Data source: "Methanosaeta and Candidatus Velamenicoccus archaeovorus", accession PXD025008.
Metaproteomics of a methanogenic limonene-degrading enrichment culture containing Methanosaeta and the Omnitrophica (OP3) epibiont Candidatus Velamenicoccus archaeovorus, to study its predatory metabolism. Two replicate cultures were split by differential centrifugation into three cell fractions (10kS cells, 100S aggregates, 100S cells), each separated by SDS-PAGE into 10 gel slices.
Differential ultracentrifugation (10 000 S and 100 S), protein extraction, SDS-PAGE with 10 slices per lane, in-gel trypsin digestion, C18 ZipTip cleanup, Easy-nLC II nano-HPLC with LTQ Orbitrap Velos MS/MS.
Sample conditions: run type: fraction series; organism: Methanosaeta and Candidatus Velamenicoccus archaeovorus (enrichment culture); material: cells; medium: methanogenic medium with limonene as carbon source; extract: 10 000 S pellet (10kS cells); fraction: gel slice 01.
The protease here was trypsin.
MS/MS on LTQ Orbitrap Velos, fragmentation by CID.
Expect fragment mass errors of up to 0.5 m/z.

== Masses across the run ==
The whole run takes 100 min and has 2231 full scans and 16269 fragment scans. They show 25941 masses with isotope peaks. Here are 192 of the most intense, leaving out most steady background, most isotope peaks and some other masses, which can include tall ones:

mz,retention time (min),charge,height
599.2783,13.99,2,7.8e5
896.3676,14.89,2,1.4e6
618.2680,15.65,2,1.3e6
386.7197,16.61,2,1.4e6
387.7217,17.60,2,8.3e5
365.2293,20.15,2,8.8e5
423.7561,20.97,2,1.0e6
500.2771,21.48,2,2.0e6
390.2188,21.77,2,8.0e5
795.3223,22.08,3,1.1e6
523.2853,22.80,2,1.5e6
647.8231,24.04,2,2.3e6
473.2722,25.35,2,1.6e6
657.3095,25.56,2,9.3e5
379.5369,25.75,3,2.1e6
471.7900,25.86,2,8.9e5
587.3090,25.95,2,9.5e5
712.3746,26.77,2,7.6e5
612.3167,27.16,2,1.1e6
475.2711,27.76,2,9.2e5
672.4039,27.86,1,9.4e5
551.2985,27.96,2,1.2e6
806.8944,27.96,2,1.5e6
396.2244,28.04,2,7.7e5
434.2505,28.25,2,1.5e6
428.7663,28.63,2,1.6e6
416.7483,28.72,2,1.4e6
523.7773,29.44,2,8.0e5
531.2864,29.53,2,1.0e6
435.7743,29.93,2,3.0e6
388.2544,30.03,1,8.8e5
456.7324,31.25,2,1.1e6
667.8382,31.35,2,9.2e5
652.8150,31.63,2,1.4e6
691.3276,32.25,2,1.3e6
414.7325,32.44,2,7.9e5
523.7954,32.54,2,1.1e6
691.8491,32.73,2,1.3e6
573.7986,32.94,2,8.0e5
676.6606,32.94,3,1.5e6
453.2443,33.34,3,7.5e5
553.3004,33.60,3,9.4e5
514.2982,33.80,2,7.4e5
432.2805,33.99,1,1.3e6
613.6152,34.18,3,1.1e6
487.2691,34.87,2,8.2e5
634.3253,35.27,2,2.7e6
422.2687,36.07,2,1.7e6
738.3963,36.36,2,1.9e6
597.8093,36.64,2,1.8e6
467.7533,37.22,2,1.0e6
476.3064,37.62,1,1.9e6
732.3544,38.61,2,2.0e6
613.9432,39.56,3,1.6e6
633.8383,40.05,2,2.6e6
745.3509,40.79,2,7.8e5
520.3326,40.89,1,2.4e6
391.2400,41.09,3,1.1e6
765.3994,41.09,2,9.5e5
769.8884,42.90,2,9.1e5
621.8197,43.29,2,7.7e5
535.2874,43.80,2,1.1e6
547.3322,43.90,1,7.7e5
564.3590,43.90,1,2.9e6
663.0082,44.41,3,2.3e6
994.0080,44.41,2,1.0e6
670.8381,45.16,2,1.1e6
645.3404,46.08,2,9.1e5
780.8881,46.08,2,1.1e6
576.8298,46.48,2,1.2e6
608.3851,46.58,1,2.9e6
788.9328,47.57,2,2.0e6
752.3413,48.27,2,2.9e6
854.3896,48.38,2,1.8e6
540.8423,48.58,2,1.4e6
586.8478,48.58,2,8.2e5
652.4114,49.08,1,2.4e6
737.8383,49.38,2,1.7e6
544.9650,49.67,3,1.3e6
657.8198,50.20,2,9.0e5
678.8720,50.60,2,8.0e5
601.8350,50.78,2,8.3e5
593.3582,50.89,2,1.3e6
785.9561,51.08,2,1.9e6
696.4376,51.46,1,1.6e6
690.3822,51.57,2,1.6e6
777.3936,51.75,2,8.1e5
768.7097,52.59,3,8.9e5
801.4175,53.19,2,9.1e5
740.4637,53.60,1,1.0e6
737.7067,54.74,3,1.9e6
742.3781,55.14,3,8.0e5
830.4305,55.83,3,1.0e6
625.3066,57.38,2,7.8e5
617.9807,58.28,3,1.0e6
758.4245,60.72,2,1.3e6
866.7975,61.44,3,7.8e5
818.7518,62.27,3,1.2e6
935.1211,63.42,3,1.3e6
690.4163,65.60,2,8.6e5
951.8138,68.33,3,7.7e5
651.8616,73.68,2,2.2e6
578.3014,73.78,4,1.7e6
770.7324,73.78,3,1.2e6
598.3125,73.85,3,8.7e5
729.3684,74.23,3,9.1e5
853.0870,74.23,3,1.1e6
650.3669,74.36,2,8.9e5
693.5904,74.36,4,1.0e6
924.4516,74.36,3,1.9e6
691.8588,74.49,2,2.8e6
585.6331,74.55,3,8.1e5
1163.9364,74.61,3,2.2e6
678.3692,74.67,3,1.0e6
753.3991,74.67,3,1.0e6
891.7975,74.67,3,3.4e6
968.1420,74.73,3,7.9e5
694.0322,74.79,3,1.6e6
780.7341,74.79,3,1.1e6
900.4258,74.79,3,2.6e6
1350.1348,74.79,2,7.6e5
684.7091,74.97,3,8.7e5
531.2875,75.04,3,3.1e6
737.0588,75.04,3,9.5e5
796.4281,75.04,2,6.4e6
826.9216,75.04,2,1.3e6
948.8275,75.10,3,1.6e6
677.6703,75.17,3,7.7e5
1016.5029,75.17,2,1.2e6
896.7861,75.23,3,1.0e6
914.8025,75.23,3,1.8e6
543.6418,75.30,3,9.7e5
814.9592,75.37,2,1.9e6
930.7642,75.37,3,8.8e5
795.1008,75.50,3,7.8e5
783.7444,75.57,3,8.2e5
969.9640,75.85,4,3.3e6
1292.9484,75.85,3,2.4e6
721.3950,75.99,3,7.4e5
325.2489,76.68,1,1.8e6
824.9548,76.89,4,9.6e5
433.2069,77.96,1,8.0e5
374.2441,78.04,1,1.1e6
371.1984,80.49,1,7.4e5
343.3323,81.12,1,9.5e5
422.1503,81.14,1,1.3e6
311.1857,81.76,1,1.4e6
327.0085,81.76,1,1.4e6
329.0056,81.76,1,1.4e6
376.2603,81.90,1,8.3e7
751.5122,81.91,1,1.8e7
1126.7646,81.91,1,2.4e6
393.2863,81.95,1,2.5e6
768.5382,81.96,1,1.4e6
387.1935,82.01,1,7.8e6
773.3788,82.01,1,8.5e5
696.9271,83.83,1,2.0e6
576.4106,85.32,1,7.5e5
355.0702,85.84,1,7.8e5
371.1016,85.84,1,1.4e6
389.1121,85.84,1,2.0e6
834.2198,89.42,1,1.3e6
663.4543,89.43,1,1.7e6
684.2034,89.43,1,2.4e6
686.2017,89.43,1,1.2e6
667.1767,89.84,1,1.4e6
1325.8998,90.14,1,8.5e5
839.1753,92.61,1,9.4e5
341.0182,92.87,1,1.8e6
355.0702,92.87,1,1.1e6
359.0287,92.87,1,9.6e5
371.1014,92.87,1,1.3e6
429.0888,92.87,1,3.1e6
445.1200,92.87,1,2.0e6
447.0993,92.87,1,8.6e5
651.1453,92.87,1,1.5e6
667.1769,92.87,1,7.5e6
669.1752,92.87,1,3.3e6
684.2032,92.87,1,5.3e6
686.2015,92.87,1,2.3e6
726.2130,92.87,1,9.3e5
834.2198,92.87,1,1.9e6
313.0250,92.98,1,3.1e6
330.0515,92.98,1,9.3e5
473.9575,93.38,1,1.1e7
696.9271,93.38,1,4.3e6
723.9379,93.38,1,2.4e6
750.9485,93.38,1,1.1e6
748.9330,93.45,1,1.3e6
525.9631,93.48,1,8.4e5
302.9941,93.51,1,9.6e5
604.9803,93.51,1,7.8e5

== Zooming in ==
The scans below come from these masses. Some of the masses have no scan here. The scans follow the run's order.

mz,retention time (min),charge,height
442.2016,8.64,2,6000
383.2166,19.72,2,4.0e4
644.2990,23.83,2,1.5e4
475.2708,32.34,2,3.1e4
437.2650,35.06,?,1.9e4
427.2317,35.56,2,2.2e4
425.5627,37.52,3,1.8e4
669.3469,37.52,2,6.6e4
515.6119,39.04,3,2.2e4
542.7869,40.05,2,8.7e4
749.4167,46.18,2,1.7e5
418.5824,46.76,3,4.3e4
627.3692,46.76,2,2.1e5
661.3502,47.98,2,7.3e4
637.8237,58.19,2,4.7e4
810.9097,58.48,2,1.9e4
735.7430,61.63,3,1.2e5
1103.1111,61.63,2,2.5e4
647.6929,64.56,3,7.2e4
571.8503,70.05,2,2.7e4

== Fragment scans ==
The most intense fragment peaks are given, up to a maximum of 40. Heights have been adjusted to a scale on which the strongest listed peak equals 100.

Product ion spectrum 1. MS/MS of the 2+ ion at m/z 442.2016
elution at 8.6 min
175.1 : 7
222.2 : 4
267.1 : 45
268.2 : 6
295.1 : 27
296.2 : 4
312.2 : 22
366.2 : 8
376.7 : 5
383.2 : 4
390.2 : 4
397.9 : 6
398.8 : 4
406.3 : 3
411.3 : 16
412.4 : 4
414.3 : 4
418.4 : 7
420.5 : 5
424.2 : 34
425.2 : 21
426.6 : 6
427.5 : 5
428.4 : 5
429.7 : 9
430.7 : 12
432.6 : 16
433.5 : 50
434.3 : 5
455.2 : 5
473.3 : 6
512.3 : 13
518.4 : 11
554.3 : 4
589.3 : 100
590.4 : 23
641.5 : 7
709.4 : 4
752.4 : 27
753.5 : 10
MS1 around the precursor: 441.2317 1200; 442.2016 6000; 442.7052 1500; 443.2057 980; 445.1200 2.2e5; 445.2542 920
Peak identities: 390.2: y3 +NEK, 518.4: y4 +Q, 589.3: y5 +A, 752.4: y6 +Y, 376.7: y6^2+, 295.1: b2 +MY, 366.2: b3 +A, 267.1: a2, 709.4: a6, 433.5: parent-18^2+, 590.4: y5 M+1, 753.5: y6 M+1
Suggested sequence: MYAQNEK
Conf.: 70%
Other candidates: something else (30%)

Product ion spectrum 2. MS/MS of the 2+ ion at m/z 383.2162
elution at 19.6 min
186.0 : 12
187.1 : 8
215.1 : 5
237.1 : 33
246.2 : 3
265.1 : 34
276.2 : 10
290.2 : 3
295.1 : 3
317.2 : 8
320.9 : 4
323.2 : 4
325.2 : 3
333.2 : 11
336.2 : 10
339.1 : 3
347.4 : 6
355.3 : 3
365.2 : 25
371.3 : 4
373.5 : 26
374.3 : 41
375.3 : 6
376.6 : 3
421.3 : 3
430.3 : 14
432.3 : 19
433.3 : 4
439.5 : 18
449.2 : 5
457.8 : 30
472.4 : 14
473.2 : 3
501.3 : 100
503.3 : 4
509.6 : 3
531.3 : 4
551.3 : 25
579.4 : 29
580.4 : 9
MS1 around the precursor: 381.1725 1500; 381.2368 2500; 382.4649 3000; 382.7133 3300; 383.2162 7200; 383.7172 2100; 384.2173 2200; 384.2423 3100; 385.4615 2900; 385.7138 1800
Peak identities: 246.2: y2 +AR, 317.2: y3 +A, 430.3: y4 +L, 501.3: y5 +A, 265.1: b2 +TY, 336.2: b3 +A, 449.2: b4 +L, 237.1: a2, 374.3: parent-18^2+
Suggested sequence: TYALAAR
Conf.: 95%

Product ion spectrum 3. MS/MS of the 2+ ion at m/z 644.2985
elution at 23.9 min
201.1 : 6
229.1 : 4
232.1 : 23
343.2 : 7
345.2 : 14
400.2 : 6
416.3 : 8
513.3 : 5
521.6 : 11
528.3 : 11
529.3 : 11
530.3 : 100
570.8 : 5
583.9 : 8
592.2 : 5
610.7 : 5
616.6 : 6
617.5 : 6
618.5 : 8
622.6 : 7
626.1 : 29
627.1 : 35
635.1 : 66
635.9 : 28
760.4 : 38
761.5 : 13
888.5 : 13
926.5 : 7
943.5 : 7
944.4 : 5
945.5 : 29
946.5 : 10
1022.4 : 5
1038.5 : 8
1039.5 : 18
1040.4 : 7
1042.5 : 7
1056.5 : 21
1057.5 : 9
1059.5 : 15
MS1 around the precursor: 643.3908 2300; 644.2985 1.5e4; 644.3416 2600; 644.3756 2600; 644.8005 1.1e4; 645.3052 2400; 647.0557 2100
Peak identities: 232.1: y2 +GR, 345.2: y3 +I, 416.3: y4 +A, 530.3: y5 +N, 760.4: y7 +DD, 888.5: y8 +Q, 945.5: y9 +G, 1059.5: y10 +N, 229.1: b2 +DI, 343.2: b3 +N, 400.2: b4 +G, 528.3: b5 +Q, 943.5: b9, 1056.5: b10 +I, 513.3: y5-17, 1042.5: y10-17, 926.5: b9-17, 1038.5: b10-18, 1039.5: b10-17, 201.1: a2, 635.1: parent-18^2+, 761.5: y7 M+1, 944.4: b9 M+1, 946.5: y9 M+1, 1040.4: b10-17 M+1, 1057.5: b10 M+1
Suggested sequence: DINGQDDNAIGR
Conf.: 99%

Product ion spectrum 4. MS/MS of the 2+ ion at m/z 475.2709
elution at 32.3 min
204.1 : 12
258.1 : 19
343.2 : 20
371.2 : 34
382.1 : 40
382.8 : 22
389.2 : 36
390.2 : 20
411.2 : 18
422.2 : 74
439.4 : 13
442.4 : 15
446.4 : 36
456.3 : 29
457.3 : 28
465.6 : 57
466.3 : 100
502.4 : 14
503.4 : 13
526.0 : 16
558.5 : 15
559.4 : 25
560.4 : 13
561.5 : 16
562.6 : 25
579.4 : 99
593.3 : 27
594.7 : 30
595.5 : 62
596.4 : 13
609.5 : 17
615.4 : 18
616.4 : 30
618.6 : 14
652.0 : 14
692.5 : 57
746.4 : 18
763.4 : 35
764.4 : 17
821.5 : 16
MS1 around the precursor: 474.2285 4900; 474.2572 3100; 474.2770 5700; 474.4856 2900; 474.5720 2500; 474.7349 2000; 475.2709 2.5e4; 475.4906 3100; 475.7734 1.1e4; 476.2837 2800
Peak identities: 204.1: y2 +GK, 579.4: y5 +IYV, 692.5: y6 +I, 821.5: y7 +E, 411.2: y7^2+, 258.1: b3 +AGE, 371.2: b4 +I, 746.4: b7 +IYV, 343.2: a4, 456.3: a5
Suggested sequence: AGEIIYVGK
Conf.: 99%

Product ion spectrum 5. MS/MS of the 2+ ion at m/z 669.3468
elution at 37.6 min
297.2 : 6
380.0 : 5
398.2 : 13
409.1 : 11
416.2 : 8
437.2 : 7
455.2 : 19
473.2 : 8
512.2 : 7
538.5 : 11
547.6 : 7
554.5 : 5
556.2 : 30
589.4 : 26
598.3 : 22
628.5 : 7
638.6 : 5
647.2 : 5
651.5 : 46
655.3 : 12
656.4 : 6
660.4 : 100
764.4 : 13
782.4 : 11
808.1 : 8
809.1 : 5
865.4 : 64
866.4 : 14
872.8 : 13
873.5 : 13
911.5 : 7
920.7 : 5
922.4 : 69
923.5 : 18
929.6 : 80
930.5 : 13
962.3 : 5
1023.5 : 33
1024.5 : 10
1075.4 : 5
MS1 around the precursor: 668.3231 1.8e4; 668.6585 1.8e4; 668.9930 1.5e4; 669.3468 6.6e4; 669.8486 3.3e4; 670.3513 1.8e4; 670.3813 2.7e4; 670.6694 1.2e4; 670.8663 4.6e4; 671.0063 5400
Peak identities: 409.1: y3 +SM[Oxidation]R, 556.2: y4 +F, 655.3: y5 +V, 865.4: y7 +PI, 922.4: y8 +G, 1023.5: y9 +T, 512.2: y9^2+, 598.3: y11^2+ +TA, 416.2: b5, 473.2: b6 +G, 782.4: b9 +PIV, 929.6: b10 +F, 589.4: y11-18^2+, 297.2: b4-18, 398.2: b5-18, 455.2: b6-18, 764.4: b9-18, 911.5: b10-18, 660.4: parent-18^2+, 656.4: y5 M+1, 866.4: y7 M+1, 923.5: y8 M+1, 930.5: b10 M+1, 1024.5: y9 M+1
Suggested sequence: AATATGPIVFSM[Oxidation]R
Conf.: 99%

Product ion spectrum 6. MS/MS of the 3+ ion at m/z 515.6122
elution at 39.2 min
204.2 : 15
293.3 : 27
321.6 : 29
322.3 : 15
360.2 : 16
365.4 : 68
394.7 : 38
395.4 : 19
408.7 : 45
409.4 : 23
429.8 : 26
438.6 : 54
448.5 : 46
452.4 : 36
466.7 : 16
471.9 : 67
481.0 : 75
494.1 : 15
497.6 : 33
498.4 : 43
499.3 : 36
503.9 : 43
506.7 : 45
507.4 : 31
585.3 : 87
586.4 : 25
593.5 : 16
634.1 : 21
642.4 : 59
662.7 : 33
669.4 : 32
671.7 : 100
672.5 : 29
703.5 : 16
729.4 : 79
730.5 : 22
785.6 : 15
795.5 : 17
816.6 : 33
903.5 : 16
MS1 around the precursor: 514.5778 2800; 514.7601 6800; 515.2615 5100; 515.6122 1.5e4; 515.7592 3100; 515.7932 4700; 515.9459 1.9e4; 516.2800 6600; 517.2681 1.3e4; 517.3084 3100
Peak identities: 204.2: y2 +GK, 360.2: y4 +GV, 585.3: y6 +PQ, 293.3: y6^2+, 642.4: y7 +G, 321.6: y7^2+, 729.4: y8 +S, 365.4: y8^2+, 438.6: y9^2+ +F, 669.4: b6, 816.6: b7 +F, 408.7: b7^2+, 903.5: b8 +S, 452.4: b8^2+, 481.0: b9^2+ +G, 593.5: b11^2+ +PQ, 671.7: b13^2+ +GV, 429.8: y9-18^2+, 586.4: y6 M+1, 730.5: y8 M+1
Suggested sequence: LAHAYLFSGPQGVGK
Conf.: 99%

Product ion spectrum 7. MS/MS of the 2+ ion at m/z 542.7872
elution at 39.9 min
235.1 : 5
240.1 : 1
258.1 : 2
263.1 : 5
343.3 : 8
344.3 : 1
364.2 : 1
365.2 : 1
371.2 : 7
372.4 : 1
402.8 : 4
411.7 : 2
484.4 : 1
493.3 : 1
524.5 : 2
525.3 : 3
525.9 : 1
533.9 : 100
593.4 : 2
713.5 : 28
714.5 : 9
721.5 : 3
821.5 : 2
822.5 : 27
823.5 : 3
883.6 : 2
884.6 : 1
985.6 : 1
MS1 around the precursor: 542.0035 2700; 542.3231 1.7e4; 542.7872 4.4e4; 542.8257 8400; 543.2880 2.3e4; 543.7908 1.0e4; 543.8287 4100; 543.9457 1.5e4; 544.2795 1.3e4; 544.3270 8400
Peak identities: 721.5: y6, 822.5: y7 +T, 411.7: y7^2+, 263.1: b2 +VY, 364.2: b3 +T, 402.8: y7-18^2+, 235.1: a2, 533.9: parent-18^2+, 823.5: y7 M+1
Suggested sequence: VYTQDLFAK
Conf.: 99%

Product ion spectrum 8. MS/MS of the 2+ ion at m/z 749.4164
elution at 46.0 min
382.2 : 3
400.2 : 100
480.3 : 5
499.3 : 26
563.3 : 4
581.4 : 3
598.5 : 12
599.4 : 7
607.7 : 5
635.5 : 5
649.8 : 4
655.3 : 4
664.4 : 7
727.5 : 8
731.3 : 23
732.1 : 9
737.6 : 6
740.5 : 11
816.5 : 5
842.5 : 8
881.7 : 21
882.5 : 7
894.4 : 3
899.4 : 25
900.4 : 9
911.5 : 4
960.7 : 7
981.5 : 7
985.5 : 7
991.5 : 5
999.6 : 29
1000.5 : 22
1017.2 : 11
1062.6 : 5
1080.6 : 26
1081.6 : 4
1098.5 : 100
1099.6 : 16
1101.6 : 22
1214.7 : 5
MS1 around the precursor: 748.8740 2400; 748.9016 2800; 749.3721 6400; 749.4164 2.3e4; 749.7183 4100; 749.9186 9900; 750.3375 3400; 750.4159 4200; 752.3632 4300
Peak identities: 400.2: y4, 499.3: y5 +V, 598.5: y6 +V, 727.5: y7 +E, 842.5: y8 +D, 899.4: y9 +G, 1000.5: y10 +T, 1101.6: y11 +T, 1214.7: y12 +L, 664.4: y13^2+ +L, 999.6: b10, 1098.5: b11 +V, 382.2: y4-18, 655.3: y13-18^2+, 480.3: b5-18, 981.5: b10-18, 1080.6: b11-18, 740.5: parent-18^2+, 1099.6: b11 M+1
Suggested sequence: VALLTTGDEVVPAGR
Conf.: 99%

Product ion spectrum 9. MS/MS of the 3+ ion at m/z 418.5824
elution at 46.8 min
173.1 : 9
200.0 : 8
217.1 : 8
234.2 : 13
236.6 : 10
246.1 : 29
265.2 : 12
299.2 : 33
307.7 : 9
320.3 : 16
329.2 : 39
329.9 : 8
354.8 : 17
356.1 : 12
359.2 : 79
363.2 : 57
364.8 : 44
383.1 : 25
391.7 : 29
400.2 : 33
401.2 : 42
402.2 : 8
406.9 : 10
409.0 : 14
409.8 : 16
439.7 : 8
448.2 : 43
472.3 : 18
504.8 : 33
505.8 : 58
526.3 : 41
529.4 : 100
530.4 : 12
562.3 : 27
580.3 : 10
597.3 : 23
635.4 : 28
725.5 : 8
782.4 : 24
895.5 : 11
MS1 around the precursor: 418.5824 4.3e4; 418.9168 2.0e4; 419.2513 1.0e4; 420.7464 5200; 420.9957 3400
Peak identities: 246.1: y2 +AR, 359.2: y3 +L, 472.3: y4 +L, 236.6: y4^2+, 529.4: y5 +G, 265.2: y5^2+, 329.2: y6^2+ +Q, 364.8: y7^2+ +A, 526.3: b5, 597.3: b6 +A, 299.2: b6^2+, 725.5: b7 +Q, 363.2: b7^2+, 782.4: b8 +G, 391.7: b8^2+, 895.5: b9 +L, 448.2: b9^2+, 504.8: b10^2+ +L, 580.3: b6-17, 200.0: a2, 530.4: y5 M+1
Suggested sequence: INNALAQGLLAR
Conf.: 99%

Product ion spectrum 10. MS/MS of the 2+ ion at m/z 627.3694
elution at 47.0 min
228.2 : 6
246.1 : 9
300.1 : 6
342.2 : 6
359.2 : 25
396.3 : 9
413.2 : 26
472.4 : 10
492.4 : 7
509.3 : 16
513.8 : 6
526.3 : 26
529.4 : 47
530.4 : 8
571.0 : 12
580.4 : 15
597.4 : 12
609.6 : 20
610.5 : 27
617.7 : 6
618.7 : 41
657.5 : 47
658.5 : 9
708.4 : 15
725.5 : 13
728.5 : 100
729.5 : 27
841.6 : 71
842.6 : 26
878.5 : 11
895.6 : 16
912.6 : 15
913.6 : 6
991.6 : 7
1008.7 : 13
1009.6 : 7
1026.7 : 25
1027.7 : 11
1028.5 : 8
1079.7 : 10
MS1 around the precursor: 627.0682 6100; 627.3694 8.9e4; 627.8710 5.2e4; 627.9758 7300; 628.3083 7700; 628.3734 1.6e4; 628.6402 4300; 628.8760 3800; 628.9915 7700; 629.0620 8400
The same neutral mass as scan 9, in a different charge state and at about the same time. Shared peaks include scan 9's b5, b6, b7, b9, y2, y3, y4 and y5.
Peak identities: 246.1: y2 +AR, 359.2: y3 +L, 472.4: y4 +L, 529.4: y5 +G, 657.5: y6 +Q, 728.5: y7 +A, 841.6: y8 +L, 912.6: y9 +A, 1026.7: y10 +N, 513.8: y10^2+, 571.0: y11^2+ +N, 342.2: b3 +INN, 413.2: b4 +A, 526.3: b5 +L, 597.4: b6 +A, 725.5: b7 +Q, 895.6: b9 +GL, 1008.7: b10 +L, 1079.7: b11 +A, 396.3: b4-17, 509.3: b5-17, 580.4: b6-17, 708.4: b7-17, 878.5: b9-17, 991.6: b10-17, 618.7: parent-18^2+, 530.4: y5 M+1, 658.5: y6 M+1, 729.5: y7 M+1, 842.6: y8 M+1, 913.6: y9 M+1, 1027.7: y10 M+1
Suggested sequence: INNALAQGLLAR
Conf.: 99%

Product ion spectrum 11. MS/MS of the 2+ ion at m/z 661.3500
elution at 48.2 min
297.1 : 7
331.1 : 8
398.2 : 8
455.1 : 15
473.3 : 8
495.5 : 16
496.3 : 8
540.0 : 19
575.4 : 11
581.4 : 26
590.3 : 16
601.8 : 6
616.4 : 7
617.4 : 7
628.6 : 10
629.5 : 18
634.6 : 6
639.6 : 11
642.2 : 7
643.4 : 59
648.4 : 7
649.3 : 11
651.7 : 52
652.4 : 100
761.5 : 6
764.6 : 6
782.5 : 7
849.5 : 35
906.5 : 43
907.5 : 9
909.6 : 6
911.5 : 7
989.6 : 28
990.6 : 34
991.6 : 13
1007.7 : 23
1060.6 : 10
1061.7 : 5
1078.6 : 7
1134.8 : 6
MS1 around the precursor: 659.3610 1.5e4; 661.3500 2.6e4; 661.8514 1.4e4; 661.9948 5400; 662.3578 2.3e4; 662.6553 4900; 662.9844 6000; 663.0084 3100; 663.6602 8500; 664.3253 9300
Compared with scan 5, the neutral mass is about 15.99 Da lighter. Recurring here: that scan's b6 and b9. Moved by the same mass, divided by the ion's charge: scan 5's y5 to 639.6, y7 to 849.5, y8 to 906.5, y9 to 1007.7, y11^2+ to 590.3.
Peak identities: 639.6: y5, 849.5: y7 +PI, 906.5: y8 +G, 1007.7: y9 +T, 1078.6: y10 +A, 590.3: y11^2+ +T, 473.3: b6, 782.5: b9 +PIV, 989.6: y9-18, 990.6: y9-17, 495.5: y9-18^2+, 1060.6: y10-18, 581.4: y11-18^2+, 297.1: b4-18, 398.2: b5-18, 455.1: b6-18, 764.6: b9-18, 911.5: b10-18, 540.0: y10^2+ or y4, 652.4: parent-18^2+, 907.5: y8 M+1, 991.6: y9-17 M+1
Suggested sequence: AATATGPIVFSMR
Conf.: 99%

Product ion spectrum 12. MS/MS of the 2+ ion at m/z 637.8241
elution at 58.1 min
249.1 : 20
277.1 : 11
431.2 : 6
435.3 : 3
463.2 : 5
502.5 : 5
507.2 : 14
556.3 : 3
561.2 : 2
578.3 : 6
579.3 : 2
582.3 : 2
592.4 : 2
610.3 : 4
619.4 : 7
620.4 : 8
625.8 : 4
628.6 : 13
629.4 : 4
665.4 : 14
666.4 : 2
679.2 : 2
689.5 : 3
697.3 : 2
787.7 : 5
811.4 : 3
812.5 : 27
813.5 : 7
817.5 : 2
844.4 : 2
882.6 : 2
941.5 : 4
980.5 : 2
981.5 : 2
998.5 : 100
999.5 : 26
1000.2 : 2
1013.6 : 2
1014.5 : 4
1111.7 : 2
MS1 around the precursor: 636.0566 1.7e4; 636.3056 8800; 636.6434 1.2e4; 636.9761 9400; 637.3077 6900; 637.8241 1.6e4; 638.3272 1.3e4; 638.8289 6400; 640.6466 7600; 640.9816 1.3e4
Peak identities: 431.2: y4, 578.3: y5 +F, 665.4: y6 +S, 812.5: y7 +F, 941.5: y8 +E, 998.5: y9 +G, 556.3: y10^2+ +I, 277.1: b2 +YI, 463.2: b4 +GE, 610.3: b5 +F, 697.3: b6 +S, 844.4: b7 +F, 1014.5: b9 +GL, 980.5: y9-18, 981.5: y9-17, 679.2: b6-18, 249.1: a2, 435.3: a4, 628.6: parent-18^2+, 579.3: y5 M+1, 666.4: y6 M+1, 813.5: y7 M+1, 999.5: y9 M+1
Suggested sequence: YIGEFSFGLNK
Conf.: 99%

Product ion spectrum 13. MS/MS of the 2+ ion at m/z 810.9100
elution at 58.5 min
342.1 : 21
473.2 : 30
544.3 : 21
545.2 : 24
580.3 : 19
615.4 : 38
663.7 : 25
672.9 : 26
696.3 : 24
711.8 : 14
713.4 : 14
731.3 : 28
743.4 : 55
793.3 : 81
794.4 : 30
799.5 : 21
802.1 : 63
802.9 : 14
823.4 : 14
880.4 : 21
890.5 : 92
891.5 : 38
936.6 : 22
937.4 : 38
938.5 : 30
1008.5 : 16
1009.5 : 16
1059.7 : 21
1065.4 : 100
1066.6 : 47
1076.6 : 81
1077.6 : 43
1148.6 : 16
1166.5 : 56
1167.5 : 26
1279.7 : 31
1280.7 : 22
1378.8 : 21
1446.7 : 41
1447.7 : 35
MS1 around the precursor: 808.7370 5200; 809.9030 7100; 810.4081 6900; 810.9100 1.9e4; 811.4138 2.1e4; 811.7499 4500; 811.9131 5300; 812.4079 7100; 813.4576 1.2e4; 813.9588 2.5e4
Peak identities: 473.2: y4, 544.3: y5 +A, 615.4: y6 +A, 743.4: y7 +Q, 890.5: y8 +F, 1076.6: y9 +W, 696.3: y12^2+ +SNL, 545.2: b5, 731.3: b6 +W, 1148.6: b10, 1446.7: b13 +QAV, 713.4: b6-18, 1059.7: b9-18 or y9-17, 802.1: parent-18^2+, 891.5: y8 M+1, 1077.6: y9 M+1, 1447.7: b13 M+1
Suggested sequence: TESNLWFQAAQAVR
Conf.: 99%

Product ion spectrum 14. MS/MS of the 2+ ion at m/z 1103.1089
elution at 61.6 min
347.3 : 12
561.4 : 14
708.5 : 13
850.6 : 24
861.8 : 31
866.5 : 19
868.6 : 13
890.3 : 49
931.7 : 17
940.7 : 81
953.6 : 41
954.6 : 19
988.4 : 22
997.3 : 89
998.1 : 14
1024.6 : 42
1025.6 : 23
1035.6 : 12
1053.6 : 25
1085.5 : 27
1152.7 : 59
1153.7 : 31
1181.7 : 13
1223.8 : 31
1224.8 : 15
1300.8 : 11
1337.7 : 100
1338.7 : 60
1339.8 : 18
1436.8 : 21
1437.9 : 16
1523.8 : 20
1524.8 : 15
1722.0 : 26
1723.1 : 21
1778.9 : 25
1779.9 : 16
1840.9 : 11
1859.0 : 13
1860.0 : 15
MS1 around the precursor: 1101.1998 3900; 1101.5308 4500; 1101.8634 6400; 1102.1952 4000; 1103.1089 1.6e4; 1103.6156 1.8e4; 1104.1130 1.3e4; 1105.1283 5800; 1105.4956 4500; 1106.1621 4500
Peak identities: 347.3: y3 +SIK, 561.4: y5 +TI, 708.5: y6 +F, 866.5: y8 +SA, 953.6: y9 +S, 1024.6: y10 +A, 1152.7: y12 +GA, 1223.8: y13 +A, 1337.7: y14 +N, 1436.8: y15 +V, 1523.8: y16 +S, 1722.0: y18 +PT, 861.8: y18^2+, 1778.9: y19 +G, 890.3: y19^2+, 940.7: y20^2+ +T, 997.3: y21^2+ +L, 868.6: b9, 1053.6: b11 +NA, 1181.7: b13 +GA, 1859.0: b20, 931.7: y20-18^2+, 850.6: b9-18, 1035.6: b11-18, 1025.6: y10 M+1, 1153.7: y12 M+1, 1224.8: y13 M+1, 1338.7: y14 M+1, 1437.9: y15 M+1, 1524.8: y16 M+1, 1723.1: y18 M+1, 1779.9: y19 M+1, 1860.0: b20 M+1
Suggested sequence: VILTGPTSVNAGAASSAFTISIK
Conf.: 99%

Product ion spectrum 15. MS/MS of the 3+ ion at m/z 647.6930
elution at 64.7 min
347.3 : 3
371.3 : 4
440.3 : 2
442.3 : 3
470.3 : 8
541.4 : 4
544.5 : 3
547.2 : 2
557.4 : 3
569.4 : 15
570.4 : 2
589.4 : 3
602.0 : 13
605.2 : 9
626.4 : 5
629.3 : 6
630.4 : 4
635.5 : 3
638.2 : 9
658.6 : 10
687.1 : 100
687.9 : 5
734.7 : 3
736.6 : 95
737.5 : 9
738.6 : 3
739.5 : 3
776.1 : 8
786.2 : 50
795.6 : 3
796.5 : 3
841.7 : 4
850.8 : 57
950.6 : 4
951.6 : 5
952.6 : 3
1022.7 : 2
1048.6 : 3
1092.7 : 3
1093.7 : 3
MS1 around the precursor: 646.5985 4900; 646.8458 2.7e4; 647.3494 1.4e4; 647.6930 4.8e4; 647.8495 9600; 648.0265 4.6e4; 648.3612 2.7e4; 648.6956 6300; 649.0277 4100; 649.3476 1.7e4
Peak identities: 544.5: y10^2+, 602.0: y11^2+ +D, 658.6: y12^2+ +I, 687.1: y13^2+ +G, 736.6: y14^2+ +V, 786.2: y15^2+ +V, 850.8: y16^2+ +E, 605.2: y17^3+ +I, 371.3: b4, 470.3: b5 +V, 569.4: b6 +V, 626.4: b7 +G, 739.5: b8 +I, 734.7: b15^2+, 570.4: b6 M+1
Suggested sequence: AGIEVVGIDLDASKVDAIR
Conf.: 90%

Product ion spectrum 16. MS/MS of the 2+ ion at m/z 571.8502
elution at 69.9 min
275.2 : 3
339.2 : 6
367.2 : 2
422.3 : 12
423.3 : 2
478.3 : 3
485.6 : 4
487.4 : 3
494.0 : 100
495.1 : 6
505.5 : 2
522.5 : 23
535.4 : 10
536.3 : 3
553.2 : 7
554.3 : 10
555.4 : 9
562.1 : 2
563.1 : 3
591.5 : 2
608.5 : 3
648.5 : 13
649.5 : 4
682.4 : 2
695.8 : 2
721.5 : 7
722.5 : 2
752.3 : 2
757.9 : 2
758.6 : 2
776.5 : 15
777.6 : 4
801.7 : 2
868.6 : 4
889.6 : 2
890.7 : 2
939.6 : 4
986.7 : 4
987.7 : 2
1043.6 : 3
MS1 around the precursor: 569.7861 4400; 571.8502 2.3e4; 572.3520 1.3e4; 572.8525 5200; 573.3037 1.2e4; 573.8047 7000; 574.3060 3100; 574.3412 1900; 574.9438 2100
Peak identities: 275.2: y3 +AGK, 422.3: y4 +F, 535.4: y5 +L, 648.5: y6 +I, 776.5: y7 +Q, 889.6: y8 +L, 986.7: y9 +P, 494.0: y9^2+, 1043.6: y10 +G, 522.5: y10^2+, 367.2: b4, 608.5: b6 +QI, 721.5: b7 +L, 868.6: b8 +F, 939.6: b9 +A, 478.3: b5-17, 591.5: b6-17, 339.2: a4, 423.3: y4 M+1, 536.3: y5 M+1, 649.5: y6 M+1, 722.5: b7 M+1, 777.6: y7 M+1, 987.7: y9 M+1
Suggested sequence: VGPLQILFAGK
Conf.: 99%

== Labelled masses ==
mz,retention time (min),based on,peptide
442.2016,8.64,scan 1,MYAQNEK (uncertain)
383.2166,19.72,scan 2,TYALAAR
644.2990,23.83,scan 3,DINGQDDNAIGR
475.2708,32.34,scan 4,AGEIIYVGK
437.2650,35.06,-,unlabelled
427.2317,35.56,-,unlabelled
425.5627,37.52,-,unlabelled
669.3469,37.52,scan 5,AATATGPIVFSM[Oxidation]R
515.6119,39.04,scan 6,LAHAYLFSGPQGVGK
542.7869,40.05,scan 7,VYTQDLFAK
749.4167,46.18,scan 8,VALLTTGDEVVPAGR
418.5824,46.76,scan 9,INNALAQGLLAR
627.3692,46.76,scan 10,INNALAQGLLAR
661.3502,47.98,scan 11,AATATGPIVFSMR
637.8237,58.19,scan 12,YIGEFSFGLNK
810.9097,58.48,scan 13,TESNLWFQAAQAVR
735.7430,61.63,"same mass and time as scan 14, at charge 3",VILTGPTSVNAGAASSAFTISIK
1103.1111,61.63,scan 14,VILTGPTSVNAGAASSAFTISIK
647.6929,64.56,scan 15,AGIEVVGIDLDASKVDAIR
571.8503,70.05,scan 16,VGPLQILFAGK